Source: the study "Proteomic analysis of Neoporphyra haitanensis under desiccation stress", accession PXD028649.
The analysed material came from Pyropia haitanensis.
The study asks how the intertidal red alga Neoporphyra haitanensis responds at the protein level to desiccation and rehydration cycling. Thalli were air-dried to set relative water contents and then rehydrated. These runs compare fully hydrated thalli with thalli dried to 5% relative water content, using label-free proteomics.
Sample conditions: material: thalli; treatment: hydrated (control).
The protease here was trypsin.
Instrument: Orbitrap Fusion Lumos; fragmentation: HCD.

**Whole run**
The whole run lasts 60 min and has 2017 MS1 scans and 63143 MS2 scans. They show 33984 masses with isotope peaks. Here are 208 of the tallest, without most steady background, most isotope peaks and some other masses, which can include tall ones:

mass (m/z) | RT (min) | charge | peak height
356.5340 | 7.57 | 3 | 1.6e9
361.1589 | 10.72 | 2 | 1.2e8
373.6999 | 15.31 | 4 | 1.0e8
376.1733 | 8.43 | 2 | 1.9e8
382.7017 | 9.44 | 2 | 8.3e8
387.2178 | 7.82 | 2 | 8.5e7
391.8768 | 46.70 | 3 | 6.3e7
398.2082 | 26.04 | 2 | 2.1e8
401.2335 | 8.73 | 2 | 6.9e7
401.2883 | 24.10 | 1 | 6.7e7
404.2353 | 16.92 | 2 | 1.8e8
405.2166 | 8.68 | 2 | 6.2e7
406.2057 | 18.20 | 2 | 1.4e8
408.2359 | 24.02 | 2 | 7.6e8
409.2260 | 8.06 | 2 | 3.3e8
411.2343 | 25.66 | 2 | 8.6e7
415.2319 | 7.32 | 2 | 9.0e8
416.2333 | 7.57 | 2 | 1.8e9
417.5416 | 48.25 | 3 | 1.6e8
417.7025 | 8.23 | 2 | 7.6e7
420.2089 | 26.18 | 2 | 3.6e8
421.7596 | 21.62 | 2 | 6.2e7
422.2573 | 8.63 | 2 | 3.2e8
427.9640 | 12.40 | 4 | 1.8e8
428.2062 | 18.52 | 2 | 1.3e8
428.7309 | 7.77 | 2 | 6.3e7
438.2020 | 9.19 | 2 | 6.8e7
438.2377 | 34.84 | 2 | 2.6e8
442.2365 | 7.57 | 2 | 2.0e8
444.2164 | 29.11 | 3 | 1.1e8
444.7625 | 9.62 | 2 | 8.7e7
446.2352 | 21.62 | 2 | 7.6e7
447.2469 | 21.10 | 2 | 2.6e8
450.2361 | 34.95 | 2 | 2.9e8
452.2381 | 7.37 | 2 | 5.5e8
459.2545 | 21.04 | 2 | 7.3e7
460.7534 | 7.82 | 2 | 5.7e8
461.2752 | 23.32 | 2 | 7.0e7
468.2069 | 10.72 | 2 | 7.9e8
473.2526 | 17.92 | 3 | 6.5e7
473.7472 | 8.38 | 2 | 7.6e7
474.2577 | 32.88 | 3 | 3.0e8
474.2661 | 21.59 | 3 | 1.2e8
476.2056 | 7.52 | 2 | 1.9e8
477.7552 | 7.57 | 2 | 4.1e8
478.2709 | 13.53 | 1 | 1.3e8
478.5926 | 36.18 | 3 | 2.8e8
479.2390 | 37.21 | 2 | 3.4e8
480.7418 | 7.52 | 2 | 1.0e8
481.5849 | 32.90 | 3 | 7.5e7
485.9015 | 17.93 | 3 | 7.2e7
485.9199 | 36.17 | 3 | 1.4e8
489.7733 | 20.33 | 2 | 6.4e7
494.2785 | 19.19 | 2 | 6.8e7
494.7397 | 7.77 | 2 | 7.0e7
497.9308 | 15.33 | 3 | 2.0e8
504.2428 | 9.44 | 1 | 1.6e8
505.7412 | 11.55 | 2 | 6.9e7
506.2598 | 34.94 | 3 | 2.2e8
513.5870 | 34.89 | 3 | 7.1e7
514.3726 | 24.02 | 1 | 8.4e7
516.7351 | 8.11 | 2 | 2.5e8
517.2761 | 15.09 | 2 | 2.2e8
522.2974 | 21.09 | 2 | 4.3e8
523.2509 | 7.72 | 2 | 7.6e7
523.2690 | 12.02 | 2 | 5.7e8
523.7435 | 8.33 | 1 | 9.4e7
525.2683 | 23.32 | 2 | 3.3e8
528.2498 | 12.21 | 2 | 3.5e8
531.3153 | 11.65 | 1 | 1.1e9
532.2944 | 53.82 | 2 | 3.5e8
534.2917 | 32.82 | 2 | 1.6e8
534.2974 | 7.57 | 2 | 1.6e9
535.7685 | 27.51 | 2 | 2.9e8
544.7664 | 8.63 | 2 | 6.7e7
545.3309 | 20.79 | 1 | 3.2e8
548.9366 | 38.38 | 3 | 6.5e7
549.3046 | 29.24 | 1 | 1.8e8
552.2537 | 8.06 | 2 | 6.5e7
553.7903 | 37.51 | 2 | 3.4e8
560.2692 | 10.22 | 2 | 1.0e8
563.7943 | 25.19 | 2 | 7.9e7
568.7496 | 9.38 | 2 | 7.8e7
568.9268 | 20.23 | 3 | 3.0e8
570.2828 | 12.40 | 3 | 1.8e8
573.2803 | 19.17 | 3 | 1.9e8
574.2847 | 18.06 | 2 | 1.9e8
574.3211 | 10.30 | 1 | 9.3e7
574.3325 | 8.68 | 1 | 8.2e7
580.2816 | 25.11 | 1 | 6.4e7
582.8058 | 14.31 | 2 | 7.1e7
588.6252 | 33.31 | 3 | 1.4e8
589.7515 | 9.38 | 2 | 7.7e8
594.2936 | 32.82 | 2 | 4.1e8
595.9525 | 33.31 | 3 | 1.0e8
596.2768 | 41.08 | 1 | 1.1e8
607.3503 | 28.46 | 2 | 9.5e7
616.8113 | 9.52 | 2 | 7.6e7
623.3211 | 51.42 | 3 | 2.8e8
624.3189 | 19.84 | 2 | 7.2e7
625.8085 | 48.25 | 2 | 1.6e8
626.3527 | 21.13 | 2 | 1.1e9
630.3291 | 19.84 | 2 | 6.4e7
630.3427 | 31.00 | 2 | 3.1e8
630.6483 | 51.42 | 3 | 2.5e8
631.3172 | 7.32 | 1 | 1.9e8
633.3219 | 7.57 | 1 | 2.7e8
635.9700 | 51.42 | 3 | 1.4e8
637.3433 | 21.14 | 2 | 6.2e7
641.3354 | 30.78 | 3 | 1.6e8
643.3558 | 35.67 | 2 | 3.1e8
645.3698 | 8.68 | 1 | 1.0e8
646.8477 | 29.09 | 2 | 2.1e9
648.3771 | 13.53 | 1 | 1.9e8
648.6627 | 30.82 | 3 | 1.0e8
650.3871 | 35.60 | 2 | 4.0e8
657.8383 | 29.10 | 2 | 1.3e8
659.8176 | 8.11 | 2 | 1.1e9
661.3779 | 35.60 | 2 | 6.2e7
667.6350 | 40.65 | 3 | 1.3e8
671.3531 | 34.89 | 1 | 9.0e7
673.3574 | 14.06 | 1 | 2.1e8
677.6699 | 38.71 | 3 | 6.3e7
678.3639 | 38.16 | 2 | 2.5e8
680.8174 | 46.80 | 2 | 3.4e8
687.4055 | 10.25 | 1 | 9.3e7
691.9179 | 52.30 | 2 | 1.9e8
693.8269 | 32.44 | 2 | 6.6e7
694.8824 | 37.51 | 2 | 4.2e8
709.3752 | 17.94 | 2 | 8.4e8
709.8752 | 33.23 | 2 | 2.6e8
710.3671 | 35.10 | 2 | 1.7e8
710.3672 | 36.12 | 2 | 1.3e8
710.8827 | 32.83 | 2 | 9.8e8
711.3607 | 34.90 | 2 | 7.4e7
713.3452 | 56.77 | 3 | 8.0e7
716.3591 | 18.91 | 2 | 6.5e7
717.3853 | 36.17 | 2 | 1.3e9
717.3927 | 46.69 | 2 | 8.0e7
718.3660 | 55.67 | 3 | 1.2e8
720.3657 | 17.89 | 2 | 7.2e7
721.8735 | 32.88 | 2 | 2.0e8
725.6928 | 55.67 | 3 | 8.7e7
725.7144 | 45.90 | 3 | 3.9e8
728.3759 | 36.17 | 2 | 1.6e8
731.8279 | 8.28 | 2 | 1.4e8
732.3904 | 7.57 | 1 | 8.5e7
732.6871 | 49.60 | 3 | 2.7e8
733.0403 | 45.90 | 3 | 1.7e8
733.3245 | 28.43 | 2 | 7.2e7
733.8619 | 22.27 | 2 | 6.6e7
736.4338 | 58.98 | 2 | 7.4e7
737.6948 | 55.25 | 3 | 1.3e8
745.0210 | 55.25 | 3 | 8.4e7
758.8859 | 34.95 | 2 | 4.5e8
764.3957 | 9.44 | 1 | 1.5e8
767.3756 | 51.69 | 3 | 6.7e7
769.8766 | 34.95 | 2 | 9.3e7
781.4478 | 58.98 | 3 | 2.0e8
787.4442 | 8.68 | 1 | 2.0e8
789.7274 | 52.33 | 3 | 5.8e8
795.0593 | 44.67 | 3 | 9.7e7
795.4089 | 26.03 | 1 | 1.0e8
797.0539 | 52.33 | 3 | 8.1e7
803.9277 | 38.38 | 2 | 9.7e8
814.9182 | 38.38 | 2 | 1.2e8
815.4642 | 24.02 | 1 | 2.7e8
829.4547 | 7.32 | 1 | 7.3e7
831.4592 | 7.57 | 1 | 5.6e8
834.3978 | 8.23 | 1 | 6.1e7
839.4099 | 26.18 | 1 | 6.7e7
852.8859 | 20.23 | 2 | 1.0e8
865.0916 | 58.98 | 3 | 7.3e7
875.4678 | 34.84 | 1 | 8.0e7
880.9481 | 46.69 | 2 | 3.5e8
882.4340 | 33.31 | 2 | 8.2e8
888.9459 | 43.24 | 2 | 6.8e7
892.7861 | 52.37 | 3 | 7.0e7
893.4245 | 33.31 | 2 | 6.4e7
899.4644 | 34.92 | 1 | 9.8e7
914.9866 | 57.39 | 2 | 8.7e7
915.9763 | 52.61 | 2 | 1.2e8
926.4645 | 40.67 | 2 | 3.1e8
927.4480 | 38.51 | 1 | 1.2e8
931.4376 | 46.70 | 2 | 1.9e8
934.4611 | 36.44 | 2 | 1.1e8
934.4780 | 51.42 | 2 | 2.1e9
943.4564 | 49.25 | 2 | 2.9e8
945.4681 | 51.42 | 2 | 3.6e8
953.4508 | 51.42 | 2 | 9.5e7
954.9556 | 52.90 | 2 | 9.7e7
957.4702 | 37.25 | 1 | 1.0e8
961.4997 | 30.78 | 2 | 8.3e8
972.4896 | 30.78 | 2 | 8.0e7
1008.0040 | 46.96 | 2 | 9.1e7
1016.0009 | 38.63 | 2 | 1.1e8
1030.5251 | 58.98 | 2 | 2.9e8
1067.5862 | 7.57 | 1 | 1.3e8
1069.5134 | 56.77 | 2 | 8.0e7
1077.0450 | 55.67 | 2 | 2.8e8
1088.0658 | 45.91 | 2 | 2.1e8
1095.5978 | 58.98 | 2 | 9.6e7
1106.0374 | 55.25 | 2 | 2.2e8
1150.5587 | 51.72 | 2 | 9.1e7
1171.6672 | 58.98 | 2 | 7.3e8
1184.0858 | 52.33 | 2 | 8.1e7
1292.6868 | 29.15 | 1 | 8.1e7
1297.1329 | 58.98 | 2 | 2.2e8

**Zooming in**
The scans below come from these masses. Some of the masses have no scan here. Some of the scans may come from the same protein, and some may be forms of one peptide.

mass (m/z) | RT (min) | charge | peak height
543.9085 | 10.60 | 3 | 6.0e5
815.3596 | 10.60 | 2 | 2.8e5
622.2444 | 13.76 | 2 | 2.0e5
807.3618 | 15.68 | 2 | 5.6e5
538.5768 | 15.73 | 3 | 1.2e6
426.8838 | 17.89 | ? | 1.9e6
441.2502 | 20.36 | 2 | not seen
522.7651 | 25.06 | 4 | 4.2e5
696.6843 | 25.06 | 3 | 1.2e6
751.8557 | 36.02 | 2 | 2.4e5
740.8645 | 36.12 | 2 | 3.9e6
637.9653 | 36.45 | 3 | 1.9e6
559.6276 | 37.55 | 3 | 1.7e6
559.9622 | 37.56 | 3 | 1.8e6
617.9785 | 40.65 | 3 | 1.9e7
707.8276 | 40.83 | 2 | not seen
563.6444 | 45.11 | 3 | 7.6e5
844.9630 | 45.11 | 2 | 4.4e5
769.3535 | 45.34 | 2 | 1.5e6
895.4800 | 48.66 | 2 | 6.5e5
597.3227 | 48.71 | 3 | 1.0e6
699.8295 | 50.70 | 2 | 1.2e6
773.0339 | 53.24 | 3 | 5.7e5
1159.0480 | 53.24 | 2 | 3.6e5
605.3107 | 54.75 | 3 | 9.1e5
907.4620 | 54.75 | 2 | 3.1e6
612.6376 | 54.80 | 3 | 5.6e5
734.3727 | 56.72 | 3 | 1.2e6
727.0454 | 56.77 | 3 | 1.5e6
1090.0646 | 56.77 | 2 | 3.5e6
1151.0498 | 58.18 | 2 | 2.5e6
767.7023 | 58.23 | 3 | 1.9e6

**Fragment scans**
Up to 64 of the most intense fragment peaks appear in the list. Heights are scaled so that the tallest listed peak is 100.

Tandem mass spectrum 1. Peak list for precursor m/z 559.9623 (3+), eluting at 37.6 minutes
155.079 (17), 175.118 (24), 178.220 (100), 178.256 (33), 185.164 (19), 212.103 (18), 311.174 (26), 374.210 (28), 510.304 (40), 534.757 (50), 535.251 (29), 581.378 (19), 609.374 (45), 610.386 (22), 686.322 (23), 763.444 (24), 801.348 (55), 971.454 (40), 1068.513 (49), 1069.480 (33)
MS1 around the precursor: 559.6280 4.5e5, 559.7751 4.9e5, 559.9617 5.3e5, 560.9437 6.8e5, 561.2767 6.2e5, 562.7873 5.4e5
Suggested sequence: GLKPNVPGIDNFYDK at M+1 (prob. 0.90)
Annotation: 212.103 is internal PN, 311.174 is internal PNV, 510.304 is b5, 534.757 is y9++, 581.378 is a6, 609.374 is b6, 686.322 is y5, 763.444 is b8, 801.348 is y6, 971.454 is y8, 1068.513 is y9

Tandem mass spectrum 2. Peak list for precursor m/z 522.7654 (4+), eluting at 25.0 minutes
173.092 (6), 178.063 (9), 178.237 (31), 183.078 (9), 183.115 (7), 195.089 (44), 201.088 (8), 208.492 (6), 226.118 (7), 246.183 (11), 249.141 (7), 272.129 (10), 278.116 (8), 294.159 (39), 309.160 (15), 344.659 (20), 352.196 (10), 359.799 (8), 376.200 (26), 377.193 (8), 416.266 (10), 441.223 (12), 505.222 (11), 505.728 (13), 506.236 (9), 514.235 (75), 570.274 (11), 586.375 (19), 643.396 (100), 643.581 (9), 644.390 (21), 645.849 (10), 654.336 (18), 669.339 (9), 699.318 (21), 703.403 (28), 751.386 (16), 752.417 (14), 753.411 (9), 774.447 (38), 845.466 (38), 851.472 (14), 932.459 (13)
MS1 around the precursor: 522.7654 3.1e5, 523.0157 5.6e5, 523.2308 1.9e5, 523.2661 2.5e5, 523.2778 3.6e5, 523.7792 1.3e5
Suggested sequence: GHVFEEVQRPGTPMYNVK (prob. 0.90)
Annotation: 195.089 is b2, 246.183 is y2, 294.159 is b3, 376.200 is y6++, 441.223 is b4, 570.274 is b5, 645.849 is y11++, 654.336 is y5, 669.339 is b12++, 699.318 is b6, 751.386 is y6

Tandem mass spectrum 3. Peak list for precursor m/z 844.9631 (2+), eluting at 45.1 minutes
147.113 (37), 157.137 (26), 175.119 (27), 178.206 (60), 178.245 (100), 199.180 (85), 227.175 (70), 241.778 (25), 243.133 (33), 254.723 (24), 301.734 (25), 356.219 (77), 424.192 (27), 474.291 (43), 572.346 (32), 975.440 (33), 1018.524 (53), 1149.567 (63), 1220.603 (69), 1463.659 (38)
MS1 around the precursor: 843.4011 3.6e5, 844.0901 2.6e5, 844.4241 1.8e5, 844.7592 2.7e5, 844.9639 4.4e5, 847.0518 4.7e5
Suggested sequence: IIELAMSDKVDDLVK (prob. 0.99)
Annotation: 147.113 is y1, 199.180 is a2, 227.175 is b2, 243.133 is internal IE, 356.219 is b3, 474.291 is y4, 1018.524 is y9, 1149.567 is y10, 1220.603 is y11

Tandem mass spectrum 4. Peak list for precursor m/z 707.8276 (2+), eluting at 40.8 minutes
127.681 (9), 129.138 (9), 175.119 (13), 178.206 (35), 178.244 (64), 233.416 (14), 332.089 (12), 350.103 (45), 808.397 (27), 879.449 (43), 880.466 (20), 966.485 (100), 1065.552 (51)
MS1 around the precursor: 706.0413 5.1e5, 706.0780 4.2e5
Suggested sequence: DSM(+15.99)VSAFQWATR (prob. 0.90)
Annotation: 175.119 is y1, 332.089 is b3-H2O, 350.103 is b3, 879.449 is y7, 966.485 is y8, 1065.552 is y9

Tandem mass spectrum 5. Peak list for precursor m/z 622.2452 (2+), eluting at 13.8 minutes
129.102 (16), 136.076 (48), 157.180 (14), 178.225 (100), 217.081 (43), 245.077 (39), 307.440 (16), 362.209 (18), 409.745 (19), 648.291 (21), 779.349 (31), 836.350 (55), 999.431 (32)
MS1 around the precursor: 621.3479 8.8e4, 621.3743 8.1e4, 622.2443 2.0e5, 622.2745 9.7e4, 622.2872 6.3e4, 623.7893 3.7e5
Suggested sequence: DEYGMDEDAAK (prob. 0.90)
Annotation: 129.102 is y1-H2O, 136.076 is Y immonium, 217.081 is a2, 245.077 is b2, 648.291 is y6, 836.350 is y8

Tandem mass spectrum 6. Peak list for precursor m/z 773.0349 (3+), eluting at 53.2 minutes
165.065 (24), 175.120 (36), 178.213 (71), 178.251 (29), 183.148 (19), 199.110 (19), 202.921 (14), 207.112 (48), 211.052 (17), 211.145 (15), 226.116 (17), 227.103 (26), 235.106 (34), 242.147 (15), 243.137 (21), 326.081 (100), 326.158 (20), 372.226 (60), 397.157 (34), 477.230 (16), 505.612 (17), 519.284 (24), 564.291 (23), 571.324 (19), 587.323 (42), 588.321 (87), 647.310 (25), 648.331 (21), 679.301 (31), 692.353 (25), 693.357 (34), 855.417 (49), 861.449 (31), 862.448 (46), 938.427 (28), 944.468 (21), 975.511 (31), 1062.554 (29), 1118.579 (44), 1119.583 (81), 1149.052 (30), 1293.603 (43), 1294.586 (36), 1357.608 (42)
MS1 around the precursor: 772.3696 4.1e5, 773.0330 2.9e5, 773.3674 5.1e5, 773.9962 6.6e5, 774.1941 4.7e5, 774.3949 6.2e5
Suggested sequence: SFLELQLEPEEM(+15.99)YQNFQR (prob. 0.90)
Annotation: 175.120 is y1, 207.112 is a2, 235.106 is b2, 477.230 is b4, 564.291 is y4, 679.301 is y10++, 692.353 is y5, 855.417 is y6, 1357.608 is y10

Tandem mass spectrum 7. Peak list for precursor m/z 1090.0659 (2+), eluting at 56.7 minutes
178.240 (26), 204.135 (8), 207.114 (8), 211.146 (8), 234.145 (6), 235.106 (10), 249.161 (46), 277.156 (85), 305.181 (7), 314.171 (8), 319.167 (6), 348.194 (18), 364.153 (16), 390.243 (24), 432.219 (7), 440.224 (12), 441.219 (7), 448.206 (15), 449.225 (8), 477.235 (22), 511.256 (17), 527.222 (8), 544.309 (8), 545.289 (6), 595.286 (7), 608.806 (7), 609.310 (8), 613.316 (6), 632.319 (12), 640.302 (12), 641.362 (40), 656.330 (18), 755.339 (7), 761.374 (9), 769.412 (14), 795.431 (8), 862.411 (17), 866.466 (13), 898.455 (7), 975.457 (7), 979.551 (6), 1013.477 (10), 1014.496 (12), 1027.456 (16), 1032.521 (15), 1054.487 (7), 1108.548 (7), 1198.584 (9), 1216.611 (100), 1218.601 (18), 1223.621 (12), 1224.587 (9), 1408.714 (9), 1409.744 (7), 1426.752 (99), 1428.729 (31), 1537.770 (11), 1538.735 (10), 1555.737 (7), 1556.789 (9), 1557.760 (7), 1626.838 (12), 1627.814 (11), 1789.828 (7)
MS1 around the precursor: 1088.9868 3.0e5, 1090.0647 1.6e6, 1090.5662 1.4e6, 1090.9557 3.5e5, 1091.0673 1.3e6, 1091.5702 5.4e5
Suggested sequence: IYLYAEPLPSGLTEAIEDGK (prob. 0.99)
Annotation: 204.135 is y2, 211.146 is internal PL, 249.161 is a2, 277.156 is b2, 314.171 is internal EAI, 319.167 is y3, 348.194 is internal LYA, 364.153 is internal YAE, 390.243 is b3, 448.206 is y4, 477.235 is internal LYAE, 511.256 is internal YLYA, 608.806 is y12++, 609.310 is y12++ M+1, 632.319 is y6, 761.374 is y7, 862.411 is y8, 1014.496 is y10-H2O, 1032.521 is y10, 1198.584 is y12-H2O, 1216.611 is y12, 1408.714 is y14-H2O, 1426.752 is y14, 1537.770 is y15-H2O, 1538.735 is y15-NH3, 1626.838 is y16

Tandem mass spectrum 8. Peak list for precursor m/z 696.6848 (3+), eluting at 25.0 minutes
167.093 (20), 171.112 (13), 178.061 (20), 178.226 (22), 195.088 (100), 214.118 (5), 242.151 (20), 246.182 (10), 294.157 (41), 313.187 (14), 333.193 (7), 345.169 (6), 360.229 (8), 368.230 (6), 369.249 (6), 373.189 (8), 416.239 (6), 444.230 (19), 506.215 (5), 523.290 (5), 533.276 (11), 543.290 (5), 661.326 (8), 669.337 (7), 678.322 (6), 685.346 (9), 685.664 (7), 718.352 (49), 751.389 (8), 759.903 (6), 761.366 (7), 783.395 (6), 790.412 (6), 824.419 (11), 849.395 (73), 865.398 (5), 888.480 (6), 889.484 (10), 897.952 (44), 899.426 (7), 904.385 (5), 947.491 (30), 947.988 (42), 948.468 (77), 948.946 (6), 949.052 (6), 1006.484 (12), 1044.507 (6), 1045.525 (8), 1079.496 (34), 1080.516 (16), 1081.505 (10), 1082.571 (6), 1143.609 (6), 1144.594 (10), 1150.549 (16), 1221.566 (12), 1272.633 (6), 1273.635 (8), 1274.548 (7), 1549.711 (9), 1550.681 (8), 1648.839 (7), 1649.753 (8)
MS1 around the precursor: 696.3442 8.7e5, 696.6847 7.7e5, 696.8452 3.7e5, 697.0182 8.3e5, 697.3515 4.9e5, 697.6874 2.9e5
Same neutral mass as scan 2, at another charge and at about the same time. The peaks in common include scan 2's b2, b3, b12++, y2 and y6.
Suggested sequence: GHVFEEVQRPGTPMYNVK (prob. 0.99)
Annotation: 167.093 is a2, 195.088 is b2, 246.182 is y2, 294.157 is b3, 360.229 is y3, 523.290 is y4, 669.337 is b12++, 751.389 is y6, 759.903 is y13++, 783.395 is b14++, 824.419 is y14++, 897.952 is y15++, 947.491 is y16++, 947.988 is y16++ M+1, 1006.484 is y9, 1144.594 is y10-H2O, 1272.633 is y11-H2O, 1273.635 is y11-NH3

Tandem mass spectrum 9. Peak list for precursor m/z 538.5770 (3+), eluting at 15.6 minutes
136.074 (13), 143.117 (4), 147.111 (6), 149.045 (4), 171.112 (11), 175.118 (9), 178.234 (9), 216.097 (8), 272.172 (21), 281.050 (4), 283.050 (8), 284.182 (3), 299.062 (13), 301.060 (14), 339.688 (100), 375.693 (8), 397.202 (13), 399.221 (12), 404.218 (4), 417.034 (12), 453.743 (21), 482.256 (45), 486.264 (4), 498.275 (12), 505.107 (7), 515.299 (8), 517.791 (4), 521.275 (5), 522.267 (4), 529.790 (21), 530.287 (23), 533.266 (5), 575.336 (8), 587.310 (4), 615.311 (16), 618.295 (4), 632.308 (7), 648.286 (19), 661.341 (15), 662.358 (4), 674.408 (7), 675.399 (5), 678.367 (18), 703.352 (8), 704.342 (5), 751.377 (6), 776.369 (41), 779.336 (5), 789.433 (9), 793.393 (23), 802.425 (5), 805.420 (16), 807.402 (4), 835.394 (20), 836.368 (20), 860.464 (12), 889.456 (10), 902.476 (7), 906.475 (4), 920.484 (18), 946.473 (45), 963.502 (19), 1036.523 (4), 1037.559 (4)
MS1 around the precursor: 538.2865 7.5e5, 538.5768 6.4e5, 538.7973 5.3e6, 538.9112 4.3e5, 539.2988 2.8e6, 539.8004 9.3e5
Suggested sequence: TLRDEYGMDEDAAK (prob. 0.90)
Annotation: 136.074 is Y immonium, 147.111 is y1, 404.218 is y4, 486.264 is b4, 533.266 is y5, 615.311 is b5, 648.286 is y6, 779.336 is y7, 807.402 is a7, 835.394 is b7

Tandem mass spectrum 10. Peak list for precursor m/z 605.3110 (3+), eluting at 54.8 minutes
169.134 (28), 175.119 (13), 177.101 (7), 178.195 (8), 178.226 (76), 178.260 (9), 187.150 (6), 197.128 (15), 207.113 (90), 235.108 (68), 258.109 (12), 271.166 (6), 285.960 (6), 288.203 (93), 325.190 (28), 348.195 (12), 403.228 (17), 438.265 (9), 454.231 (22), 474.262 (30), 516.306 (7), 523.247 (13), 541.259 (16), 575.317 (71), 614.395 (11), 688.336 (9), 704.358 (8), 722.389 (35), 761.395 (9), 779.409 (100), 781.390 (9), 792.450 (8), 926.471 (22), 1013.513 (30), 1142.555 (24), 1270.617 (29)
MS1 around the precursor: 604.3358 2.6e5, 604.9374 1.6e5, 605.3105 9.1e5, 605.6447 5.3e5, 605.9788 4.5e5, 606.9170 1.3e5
Suggested sequence: AYLPVQESFGFTADLR (prob. 0.99)
Annotation: 169.134 is internal PV-CO, 175.119 is y1, 197.128 is internal PV, 207.113 is a2, 235.108 is b2, 258.109 is internal QE, 288.203 is y2, 325.190 is internal PVQ, 348.195 is b3, 403.228 is y3, 454.231 is internal PVQE, 474.262 is y4, 575.317 is y5, 688.336 is internal PVQESF, 722.389 is y6, 761.395 is y7-H2O, 779.409 is y7, 781.390 is y14-H2O++, 926.471 is y8, 1013.513 is y9, 1142.555 is y10, 1270.617 is y11

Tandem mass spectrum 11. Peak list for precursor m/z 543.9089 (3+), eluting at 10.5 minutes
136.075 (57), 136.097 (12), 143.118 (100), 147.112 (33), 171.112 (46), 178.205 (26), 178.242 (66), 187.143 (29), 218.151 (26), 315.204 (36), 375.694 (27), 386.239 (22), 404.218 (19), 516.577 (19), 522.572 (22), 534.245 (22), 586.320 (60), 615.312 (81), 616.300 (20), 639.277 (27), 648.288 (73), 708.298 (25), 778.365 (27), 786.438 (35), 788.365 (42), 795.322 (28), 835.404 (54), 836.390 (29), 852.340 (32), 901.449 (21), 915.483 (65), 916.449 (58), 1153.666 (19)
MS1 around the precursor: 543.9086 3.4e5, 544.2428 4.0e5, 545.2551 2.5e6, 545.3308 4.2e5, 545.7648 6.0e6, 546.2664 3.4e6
Against scan 9, this peptide measures about 16.00 Da heavier. Recurring here: that scan's b5, b7, y1, y4 and y6. Shifted by that mass: that scan's y7 to 795.322.
Suggested sequence: TLRDEYGM(+15.99)DEDAAK (prob. 0.99)
Annotation: 136.075 is Y immonium, 147.112 is y1, 187.143 is a2, 218.151 is y2, 404.218 is y4, 615.312 is b5, 648.288 is y6, 708.298 is y12++, 778.365 is b6, 795.322 is y7, 835.404 is b7, 852.340 is y8

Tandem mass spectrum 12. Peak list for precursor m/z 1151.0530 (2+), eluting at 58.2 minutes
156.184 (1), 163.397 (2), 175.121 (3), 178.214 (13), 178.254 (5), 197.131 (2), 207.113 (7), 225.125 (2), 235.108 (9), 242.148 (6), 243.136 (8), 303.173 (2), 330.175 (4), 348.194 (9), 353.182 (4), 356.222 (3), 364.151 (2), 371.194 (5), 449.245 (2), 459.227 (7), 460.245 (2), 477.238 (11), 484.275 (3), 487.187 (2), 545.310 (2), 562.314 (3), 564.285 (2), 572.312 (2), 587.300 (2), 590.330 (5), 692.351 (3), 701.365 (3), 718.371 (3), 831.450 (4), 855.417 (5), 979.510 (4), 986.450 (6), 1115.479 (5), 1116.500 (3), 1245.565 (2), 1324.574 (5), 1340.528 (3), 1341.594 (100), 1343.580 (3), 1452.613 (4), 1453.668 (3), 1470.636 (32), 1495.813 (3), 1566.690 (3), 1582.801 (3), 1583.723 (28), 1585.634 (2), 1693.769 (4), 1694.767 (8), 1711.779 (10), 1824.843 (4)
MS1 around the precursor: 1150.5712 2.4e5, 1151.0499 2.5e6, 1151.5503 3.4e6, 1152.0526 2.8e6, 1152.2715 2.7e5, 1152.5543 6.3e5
Against scan 6, this peptide measures about 15.99 Da lighter. The peaks in common include that scan's b2, b4, y1, y4, y5 and y6. Moved by the same mass: that scan's y10 to 1341.594.
Suggested sequence: SFLELQLEPEEMYQNFQR (prob. 0.99)
Annotation: 175.121 is y1, 207.113 is a2, 225.125 is internal LE-H2O, 235.108 is b2, 242.148 is internal LQ, 243.136 is internal LE, 303.173 is y2, 330.175 is b3-H2O, 348.194 is b3, 353.182 is internal ELQ-H2O, 371.194 is internal ELQ, 459.227 is b4-H2O, 477.238 is b4, 484.275 is internal LELQ, 487.187 is internal PEEM, 564.285 is y4, 572.312 is b5-H2O, 590.330 is b5, 692.351 is y5, 718.371 is b6, 831.450 is b7, 855.417 is y6, 986.450 is y7, 1115.479 is y8, 1324.574 is y10-NH3, 1341.594 is y10, 1452.613 is y11-H2O, 1470.636 is y11, 1566.690 is y12-NH3, 1583.723 is y12, 1693.769 is y13-H2O, 1694.767 is y13-NH3, 1711.779 is y13, 1824.843 is y14

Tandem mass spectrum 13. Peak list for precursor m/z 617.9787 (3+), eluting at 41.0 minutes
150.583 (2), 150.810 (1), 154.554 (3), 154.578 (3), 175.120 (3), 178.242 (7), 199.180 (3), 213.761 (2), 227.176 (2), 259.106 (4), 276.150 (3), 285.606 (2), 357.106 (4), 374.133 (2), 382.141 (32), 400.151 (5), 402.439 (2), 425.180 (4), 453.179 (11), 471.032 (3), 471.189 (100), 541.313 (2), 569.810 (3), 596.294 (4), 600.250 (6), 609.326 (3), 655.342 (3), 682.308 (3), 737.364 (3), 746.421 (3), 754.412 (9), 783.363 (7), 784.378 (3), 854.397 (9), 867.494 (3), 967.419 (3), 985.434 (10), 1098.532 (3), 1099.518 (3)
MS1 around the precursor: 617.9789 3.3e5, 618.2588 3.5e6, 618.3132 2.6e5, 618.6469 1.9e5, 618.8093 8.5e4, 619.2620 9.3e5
Suggested sequence: IIENANVIMATYQDEK (prob. 0.90)
Annotation: 199.180 is a2, 227.176 is b2, 655.342 is b6, 682.308 is y5, 754.412 is b7, 783.363 is y6, 854.397 is y7, 867.494 is b8, 967.419 is y8-H2O, 985.434 is y8, 1098.532 is y9

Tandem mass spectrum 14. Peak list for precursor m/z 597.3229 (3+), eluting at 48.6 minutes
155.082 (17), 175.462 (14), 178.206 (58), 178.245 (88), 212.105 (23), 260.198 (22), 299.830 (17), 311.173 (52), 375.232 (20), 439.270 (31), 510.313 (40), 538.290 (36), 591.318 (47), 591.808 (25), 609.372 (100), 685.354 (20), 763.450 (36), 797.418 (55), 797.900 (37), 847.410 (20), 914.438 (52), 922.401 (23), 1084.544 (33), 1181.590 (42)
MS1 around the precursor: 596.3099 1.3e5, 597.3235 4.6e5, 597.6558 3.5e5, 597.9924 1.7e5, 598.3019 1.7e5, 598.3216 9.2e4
Suggested sequence: GLKPNVPGIDNFYDKL (prob. 0.99)
Annotation: 155.082 is internal PG, 212.105 is internal PN, 260.198 is y2, 311.173 is internal PNV, 375.232 is y3, 439.270 is internal KPNV, 510.313 is b5, 538.290 is y4, 591.318 is parent-H2O+++, 609.372 is b6, 685.354 is y5, 763.450 is b8, 914.438 is y7, 1084.544 is y9, 1181.590 is y10

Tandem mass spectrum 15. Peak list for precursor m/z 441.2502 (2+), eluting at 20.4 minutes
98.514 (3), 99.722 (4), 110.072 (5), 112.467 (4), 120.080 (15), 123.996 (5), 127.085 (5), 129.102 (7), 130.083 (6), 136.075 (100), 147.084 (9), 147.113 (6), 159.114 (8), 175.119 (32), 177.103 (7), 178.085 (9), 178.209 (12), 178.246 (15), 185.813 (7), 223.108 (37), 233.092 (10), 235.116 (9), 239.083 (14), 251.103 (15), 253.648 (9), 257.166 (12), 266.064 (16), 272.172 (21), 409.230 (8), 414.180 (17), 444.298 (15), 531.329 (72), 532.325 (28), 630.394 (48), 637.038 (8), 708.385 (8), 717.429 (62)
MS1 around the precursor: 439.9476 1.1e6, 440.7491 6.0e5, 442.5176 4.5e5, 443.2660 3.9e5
Suggested sequence: YSVSAVVR at M+1 (prob. 0.99)
Annotation: 136.075 is Y immonium, 175.119 is y1, 223.108 is a2, 233.092 is b2-H2O, 251.103 is b2, 257.166 is y2-NH3, 444.298 is y4, 531.329 is y5, 630.394 is y6, 717.429 is y7

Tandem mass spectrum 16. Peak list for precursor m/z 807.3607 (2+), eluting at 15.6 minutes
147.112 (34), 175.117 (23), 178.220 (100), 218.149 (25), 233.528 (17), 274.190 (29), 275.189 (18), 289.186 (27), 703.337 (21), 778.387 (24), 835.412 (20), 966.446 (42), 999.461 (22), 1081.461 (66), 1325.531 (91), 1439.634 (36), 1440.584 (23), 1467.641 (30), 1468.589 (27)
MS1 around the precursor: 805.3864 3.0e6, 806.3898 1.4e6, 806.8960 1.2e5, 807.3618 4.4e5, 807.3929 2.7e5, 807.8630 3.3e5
Suggested sequence: TLRDEYGMDEDAAK (prob. 0.90)
Annotation: 147.112 is y1, 218.149 is y2, 289.186 is y3, 966.446 is b8, 1081.461 is b9, 1325.531 is b11

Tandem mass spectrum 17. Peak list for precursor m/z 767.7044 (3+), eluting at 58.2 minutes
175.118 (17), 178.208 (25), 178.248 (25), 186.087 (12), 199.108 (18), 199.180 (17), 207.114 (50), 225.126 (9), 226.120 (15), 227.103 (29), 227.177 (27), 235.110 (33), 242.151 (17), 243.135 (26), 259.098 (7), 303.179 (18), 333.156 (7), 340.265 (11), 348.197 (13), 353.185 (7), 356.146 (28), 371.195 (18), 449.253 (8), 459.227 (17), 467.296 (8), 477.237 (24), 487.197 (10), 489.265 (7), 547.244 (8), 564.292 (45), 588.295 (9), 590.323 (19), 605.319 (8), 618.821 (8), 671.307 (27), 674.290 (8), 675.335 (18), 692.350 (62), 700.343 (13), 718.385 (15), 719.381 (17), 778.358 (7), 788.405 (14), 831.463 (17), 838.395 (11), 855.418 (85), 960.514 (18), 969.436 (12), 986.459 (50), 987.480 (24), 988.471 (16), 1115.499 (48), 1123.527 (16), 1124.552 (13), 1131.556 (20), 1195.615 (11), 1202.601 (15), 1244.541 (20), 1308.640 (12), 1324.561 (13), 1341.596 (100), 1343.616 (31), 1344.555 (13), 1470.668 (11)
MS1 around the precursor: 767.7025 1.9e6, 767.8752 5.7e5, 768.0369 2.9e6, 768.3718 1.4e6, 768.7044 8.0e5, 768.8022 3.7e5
The same neutral mass as scan 12, at another charge and at about the same time. The peaks in common include that scan's y1, y2, y4, y5, y6, y7, y8 and y10.
Suggested sequence: SFLELQLEPEEMYQNFQR (prob. 0.99)
Annotation: 175.118 is y1, 199.108 is internal EP-CO, 207.114 is a2, 225.126 is internal LE-H2O, 227.103 is internal EP, 235.110 is b2, 242.151 is internal LQ, 243.135 is internal LE, 303.179 is y2, 348.197 is b3, 353.185 is internal ELQ-H2O, 356.146 is internal EPE, 371.195 is internal ELQ, 459.227 is b4-H2O, 477.237 is b4, 564.292 is y4, 590.323 is b5, 671.307 is y10++, 692.350 is y5, 718.385 is b6, 831.463 is b7, 838.395 is y6-NH3, 855.418 is y6, 960.514 is b8, 969.436 is y7-NH3, 986.459 is y7, 1115.499 is y8, 1244.541 is y9, 1324.561 is y10-NH3, 1341.596 is y10

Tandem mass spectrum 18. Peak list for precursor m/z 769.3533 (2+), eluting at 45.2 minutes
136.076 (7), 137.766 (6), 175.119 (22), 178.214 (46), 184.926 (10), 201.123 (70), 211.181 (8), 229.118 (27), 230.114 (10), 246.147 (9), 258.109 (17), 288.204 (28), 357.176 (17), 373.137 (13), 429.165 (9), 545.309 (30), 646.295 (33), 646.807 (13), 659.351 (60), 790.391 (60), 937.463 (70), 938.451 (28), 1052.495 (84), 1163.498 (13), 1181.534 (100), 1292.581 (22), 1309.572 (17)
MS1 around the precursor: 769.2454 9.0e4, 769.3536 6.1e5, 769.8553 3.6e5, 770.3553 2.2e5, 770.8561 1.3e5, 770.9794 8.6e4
Suggested sequence: DLQEDFMNGAEIR (prob. 0.99)
Annotation: 175.119 is y1, 201.123 is a2, 229.118 is b2, 230.114 is internal QE-CO, 258.109 is internal QE, 288.204 is y2, 357.176 is b3, 373.137 is internal QED, 545.309 is y5, 646.295 is y11-H2O++, 659.351 is y6, 790.391 is y7, 937.463 is y8, 1052.495 is y9, 1163.498 is y10-H2O, 1181.534 is y10, 1292.581 is y11-NH3, 1309.572 is y11

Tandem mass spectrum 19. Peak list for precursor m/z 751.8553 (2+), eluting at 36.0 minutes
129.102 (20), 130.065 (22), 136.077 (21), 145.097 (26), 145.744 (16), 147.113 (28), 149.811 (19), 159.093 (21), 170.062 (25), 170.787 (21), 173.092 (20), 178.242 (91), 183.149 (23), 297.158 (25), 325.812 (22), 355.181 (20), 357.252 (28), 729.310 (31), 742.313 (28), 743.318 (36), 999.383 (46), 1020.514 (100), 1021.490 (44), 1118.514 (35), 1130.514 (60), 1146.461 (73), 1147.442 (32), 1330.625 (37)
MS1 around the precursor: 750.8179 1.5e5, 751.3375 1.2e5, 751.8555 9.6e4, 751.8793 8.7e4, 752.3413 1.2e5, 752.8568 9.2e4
Suggested sequence: TASISDSEDAFPLK with a sodium ion in place of a proton (+21.982 Da) (unlocalised) (prob. 0.40); or other (prob. 0.60)
Annotation: 129.102 is y1-H2O, 145.097 is a2, 147.113 is y1, 173.092 is b2, 357.252 is y3, 999.383 is b10, 1130.514 is y10, 1146.461 is b11, 1330.625 is y12

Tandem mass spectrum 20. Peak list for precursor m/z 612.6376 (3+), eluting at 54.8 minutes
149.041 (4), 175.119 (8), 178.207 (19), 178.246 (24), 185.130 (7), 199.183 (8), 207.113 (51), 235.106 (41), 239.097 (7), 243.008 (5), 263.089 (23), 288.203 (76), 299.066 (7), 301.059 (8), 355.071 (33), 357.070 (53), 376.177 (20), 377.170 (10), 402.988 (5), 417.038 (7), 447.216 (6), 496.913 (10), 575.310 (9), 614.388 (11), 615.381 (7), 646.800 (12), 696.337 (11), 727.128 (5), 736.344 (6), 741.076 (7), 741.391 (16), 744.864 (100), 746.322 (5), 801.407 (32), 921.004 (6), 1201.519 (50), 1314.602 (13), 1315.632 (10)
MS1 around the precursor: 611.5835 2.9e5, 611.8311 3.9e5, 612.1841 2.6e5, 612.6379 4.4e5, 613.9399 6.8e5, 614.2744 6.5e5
Suggested sequence: AYLPVQESFGFTADLR with a sodium ion in place of a proton (+21.982 Da) (unlocalised) (prob. 0.40); or other (prob. 0.60)
Annotation: 175.119 is y1, 207.113 is a2, 235.106 is b2, 288.203 is y2, 496.913 is y13+++, 575.310 is y5, 646.800 is y11++, 696.337 is y12++, 736.344 is y13-NH3++, 744.864 is y13++, 801.407 is y14++

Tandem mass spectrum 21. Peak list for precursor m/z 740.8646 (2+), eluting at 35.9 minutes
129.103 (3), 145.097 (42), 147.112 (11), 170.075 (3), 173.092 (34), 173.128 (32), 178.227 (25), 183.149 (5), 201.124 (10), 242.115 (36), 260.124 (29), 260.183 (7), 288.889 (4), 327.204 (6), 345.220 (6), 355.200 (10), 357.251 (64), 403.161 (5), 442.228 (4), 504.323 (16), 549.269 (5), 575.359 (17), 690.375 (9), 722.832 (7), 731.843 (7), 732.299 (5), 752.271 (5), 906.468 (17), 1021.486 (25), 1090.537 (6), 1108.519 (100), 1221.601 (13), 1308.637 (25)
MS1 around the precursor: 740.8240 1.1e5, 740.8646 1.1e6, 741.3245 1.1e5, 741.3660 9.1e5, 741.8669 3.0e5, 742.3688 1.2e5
Suggested sequence: TASISDSEDAFPLK (prob. 0.99)
Annotation: 129.103 is y1-H2O, 145.097 is a2, 147.112 is y1, 173.092 is b2, 173.128 is internal SI-CO, 201.124 is internal SI, 242.115 is b3-H2O, 260.124 is b3, 355.200 is b4-H2O, 357.251 is y3, 442.228 is b5-H2O, 504.323 is y4, 575.359 is y5, 690.375 is y6, 731.843 is parent-H2O++, 906.468 is y8, 1021.486 is y9, 1108.519 is y10, 1221.601 is y11, 1308.637 is y12

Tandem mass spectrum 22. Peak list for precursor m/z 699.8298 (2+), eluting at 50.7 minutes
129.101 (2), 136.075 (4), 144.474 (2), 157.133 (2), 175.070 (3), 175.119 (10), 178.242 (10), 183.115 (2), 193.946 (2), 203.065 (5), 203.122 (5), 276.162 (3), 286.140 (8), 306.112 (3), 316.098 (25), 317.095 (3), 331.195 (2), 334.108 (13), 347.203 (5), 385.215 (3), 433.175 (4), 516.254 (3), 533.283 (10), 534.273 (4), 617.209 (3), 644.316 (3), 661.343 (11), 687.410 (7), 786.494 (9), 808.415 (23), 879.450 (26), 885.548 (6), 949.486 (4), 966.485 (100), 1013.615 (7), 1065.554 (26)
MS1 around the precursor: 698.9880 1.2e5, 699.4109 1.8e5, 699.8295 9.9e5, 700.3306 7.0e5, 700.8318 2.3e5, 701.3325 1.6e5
Relative to scan 4, the neutral mass is about 16.00 Da lighter. Recurring here: that scan's y1, y7, y8 and y9. Shifted by that mass: that scan's b3 to 334.108.
Suggested sequence: DSMVSAFQWATR (prob. 0.99)
Annotation: 175.070 is a2, 175.119 is y1, 203.065 is b2, 276.162 is y2, 306.112 is a3, 316.098 is b3-H2O, 334.108 is b3, 347.203 is y3, 433.175 is b4, 516.254 is y4-NH3, 533.283 is y4, 644.316 is y5-NH3, 661.343 is y5, 808.415 is y6, 879.450 is y7, 966.485 is y8, 1065.554 is y9

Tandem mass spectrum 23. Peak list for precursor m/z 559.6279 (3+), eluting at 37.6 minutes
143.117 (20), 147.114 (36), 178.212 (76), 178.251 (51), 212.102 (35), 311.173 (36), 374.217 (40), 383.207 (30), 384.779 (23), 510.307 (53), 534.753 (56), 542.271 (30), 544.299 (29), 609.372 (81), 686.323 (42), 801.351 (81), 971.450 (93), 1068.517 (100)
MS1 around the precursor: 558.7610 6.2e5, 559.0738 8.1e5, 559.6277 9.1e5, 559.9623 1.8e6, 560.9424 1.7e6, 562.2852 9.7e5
Relative to scan 14, the neutral mass is about 113.09 Da lighter. Recurring here: scan 14's b5 and b6. Shifted by that mass: scan 14's y2 to 147.114 (y1 here), y7 to 801.351 (y6 here), y9 to 971.450 (y8 here), y10 to 1068.517 (y9 here).
Suggested sequence: GLKPNVPGIDNFYDK (prob. 0.90)
Annotation: 143.117 is a2, 147.114 is y1, 311.173 is internal PNV, 510.307 is b5, 534.753 is y9++, 544.299 is b11-H2O++, 609.372 is b6, 686.323 is y5, 801.351 is y6, 971.450 is y8, 1068.517 is y9

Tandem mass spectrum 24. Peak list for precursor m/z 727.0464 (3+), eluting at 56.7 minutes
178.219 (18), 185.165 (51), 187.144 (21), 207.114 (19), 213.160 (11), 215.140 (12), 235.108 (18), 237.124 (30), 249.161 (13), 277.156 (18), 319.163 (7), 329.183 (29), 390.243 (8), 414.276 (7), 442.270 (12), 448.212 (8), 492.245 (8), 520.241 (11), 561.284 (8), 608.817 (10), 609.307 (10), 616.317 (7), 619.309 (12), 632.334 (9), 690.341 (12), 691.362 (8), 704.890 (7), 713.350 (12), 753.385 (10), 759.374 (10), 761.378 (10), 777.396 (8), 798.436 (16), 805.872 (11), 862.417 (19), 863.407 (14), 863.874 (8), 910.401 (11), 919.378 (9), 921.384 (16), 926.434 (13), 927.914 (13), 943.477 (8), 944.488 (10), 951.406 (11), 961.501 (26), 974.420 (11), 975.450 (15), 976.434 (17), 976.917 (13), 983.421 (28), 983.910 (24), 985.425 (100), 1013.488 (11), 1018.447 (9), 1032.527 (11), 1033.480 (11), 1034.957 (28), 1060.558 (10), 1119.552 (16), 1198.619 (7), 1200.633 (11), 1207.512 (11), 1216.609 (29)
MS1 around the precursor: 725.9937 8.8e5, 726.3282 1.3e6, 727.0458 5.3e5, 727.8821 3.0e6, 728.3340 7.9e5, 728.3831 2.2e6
Same neutral mass as scan 7, at another charge and at about the same time. The peaks in common include that scan's y3, y4, y6, y7, y8, y10, y12 and y12++.
Suggested sequence: IYLYAEPLPSGLTEAIEDGK (prob. 0.99)
Annotation: 249.161 is a2, 277.156 is b2, 319.163 is y3, 390.243 is b3, 448.212 is y4, 561.284 is y5, 608.817 is y12++, 632.334 is y6, 753.385 is b6, 761.378 is y7, 862.417 is y8, 943.477 is y18-NH3++, 1032.527 is y10, 1060.558 is b9, 1119.552 is y11, 1216.609 is y12

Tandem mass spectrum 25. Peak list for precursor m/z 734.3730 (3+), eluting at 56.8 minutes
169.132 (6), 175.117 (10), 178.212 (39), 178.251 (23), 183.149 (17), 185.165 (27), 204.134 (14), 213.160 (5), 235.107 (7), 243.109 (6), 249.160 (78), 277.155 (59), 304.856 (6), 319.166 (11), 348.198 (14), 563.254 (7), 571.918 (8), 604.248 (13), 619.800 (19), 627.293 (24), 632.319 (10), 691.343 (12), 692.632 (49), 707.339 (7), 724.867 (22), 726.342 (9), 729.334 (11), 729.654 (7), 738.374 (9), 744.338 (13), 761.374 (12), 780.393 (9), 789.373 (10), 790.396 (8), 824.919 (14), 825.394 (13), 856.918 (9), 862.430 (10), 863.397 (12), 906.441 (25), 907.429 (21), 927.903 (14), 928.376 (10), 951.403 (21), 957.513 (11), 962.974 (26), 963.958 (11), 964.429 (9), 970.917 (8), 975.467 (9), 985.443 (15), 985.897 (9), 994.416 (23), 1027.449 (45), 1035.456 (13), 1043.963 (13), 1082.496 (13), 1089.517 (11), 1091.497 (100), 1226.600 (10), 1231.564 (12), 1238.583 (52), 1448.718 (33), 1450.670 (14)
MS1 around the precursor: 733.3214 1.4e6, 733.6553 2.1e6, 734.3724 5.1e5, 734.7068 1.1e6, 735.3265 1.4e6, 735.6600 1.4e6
Suggested sequence: no reliable match

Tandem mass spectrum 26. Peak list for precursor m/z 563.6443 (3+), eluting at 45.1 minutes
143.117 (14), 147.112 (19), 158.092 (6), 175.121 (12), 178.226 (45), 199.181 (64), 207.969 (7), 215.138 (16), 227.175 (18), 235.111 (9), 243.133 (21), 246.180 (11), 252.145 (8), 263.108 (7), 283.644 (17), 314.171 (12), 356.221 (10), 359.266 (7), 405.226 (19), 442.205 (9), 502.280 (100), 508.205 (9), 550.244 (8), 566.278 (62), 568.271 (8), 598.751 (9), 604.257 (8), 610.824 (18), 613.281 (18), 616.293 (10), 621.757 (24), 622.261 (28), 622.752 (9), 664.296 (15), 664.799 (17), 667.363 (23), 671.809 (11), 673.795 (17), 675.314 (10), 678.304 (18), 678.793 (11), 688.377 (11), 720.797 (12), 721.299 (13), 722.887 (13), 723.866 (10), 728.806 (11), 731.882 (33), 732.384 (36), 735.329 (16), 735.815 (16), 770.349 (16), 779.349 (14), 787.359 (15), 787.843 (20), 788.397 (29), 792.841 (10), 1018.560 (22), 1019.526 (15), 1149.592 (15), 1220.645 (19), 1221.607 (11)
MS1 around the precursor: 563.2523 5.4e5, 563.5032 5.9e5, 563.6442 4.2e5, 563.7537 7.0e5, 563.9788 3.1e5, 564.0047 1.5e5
The same neutral mass as scan 3, in a different charge state and at about the same time. The peaks in common include scan 3's b2, b3, y1 and y10.
Suggested sequence: IIELAMSDKVDDLVK (prob. 0.99)
Annotation: 147.112 is y1, 199.181 is a2, 227.175 is b2, 246.180 is y2, 314.171 is internal ELA, 356.221 is b3, 359.266 is y3, 566.278 is y10-H2O++, 610.824 is y11++, 667.363 is y12++, 688.377 is y6, 722.887 is y13-H2O++, 731.882 is y13++, 732.384 is y13++ M+1, 1018.560 is y9, 1149.592 is y10, 1220.645 is y11

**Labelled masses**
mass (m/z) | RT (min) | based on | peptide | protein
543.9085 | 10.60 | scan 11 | TLRDEYGM(+15.99)DEDAAK | Uncharacterized protein (A0ACC3CFA3)
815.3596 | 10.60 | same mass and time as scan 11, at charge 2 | TLRDEYGM(+15.99)DEDAAK | Uncharacterized protein (A0ACC3CFA3)
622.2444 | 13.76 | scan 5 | DEYGMDEDAAK | Uncharacterized protein (A0ACC3CFA3)
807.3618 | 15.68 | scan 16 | TLRDEYGMDEDAAK | Uncharacterized protein (A0ACC3CFA3)
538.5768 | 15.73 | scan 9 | TLRDEYGMDEDAAK | Uncharacterized protein (A0ACC3CFA3)
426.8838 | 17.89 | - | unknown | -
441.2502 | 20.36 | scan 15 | YSVSAVVR at M+1 | Uncharacterized protein (A0ACC3CFA3)
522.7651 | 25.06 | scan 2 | GHVFEEVQRPGTPMYNVK | Uncharacterized protein (A0ACC3CFA3)
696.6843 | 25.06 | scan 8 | GHVFEEVQRPGTPMYNVK | Uncharacterized protein (A0ACC3CFA3)
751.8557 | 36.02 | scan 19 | TASISDSEDAFPLK and a sodium ion in place of a proton (+21.982 Da), position not fixed by the fragments (only a guess) | Uncharacterized protein (A0ACC3CFA3), if the peptide is right
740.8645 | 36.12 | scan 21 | TASISDSEDAFPLK | Uncharacterized protein (A0ACC3CFA3)
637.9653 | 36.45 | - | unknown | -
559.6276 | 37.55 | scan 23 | GLKPNVPGIDNFYDK | Uncharacterized protein (A0ACC3CFA3)
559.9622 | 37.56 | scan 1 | GLKPNVPGIDNFYDK at M+1 | Uncharacterized protein (A0ACC3CFA3)
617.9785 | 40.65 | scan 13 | IIENANVIMATYQDEK | Uncharacterized protein (A0ACC3CFA3)
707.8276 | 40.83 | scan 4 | DSM(+15.99)VSAFQWATR | Uncharacterized protein (A0ACC3CFA3)
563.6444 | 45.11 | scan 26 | IIELAMSDKVDDLVK | Uncharacterized protein (A0ACC3CFA3)
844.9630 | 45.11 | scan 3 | IIELAMSDKVDDLVK | Uncharacterized protein (A0ACC3CFA3)
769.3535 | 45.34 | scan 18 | DLQEDFMNGAEIR | Uncharacterized protein (A0ACC3CFA3)
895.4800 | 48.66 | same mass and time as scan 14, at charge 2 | GLKPNVPGIDNFYDKL | Uncharacterized protein (A0ACC3CFA3)
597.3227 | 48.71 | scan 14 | GLKPNVPGIDNFYDKL | Uncharacterized protein (A0ACC3CFA3)
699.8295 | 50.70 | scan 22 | DSMVSAFQWATR | Uncharacterized protein (A0ACC3CFA3)
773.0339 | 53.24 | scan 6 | SFLELQLEPEEM(+15.99)YQNFQR | Uncharacterized protein (A0ACC3CFA3)
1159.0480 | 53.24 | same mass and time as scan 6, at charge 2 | SFLELQLEPEEM(+15.99)YQNFQR | Uncharacterized protein (A0ACC3CFA3)
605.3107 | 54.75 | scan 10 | AYLPVQESFGFTADLR | Uncharacterized protein (A0ACC3CFA3)
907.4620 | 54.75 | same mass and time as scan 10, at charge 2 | AYLPVQESFGFTADLR | Uncharacterized protein (A0ACC3CFA3)
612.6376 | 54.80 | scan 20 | AYLPVQESFGFTADLR with a sodium ion in place of a proton (+21.982 Da); the site is not settled (only a guess) | Uncharacterized protein (A0ACC3CFA3), if the peptide is right
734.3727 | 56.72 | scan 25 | unknown | -
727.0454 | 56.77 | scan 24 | IYLYAEPLPSGLTEAIEDGK | Uncharacterized protein (A0ACC3CFA3)
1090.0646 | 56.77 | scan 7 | IYLYAEPLPSGLTEAIEDGK | Uncharacterized protein (A0ACC3CFA3)
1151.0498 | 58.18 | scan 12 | SFLELQLEPEEMYQNFQR | Uncharacterized protein (A0ACC3CFA3)
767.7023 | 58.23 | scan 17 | SFLELQLEPEEMYQNFQR | Uncharacterized protein (A0ACC3CFA3)

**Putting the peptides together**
- Scans 1, 2, 3, 4, 5, 6, 7, 8, 9, 10, 11, 12, 13, 14, 15, 16, 17, 18, 21, 22, 23, 24 and 26: 14 peptides of Uncharacterized protein (I4F81_010933, A0ACC3CFA3, Pyropia yezoensis). These scans cover residues 161-194, 278-292, 460-473, 477-484, 538-550, 585-604, 617-630, 659-670, 750-783 and 826-841 of its 841 residues. Scans 19 and 20 may belong here too.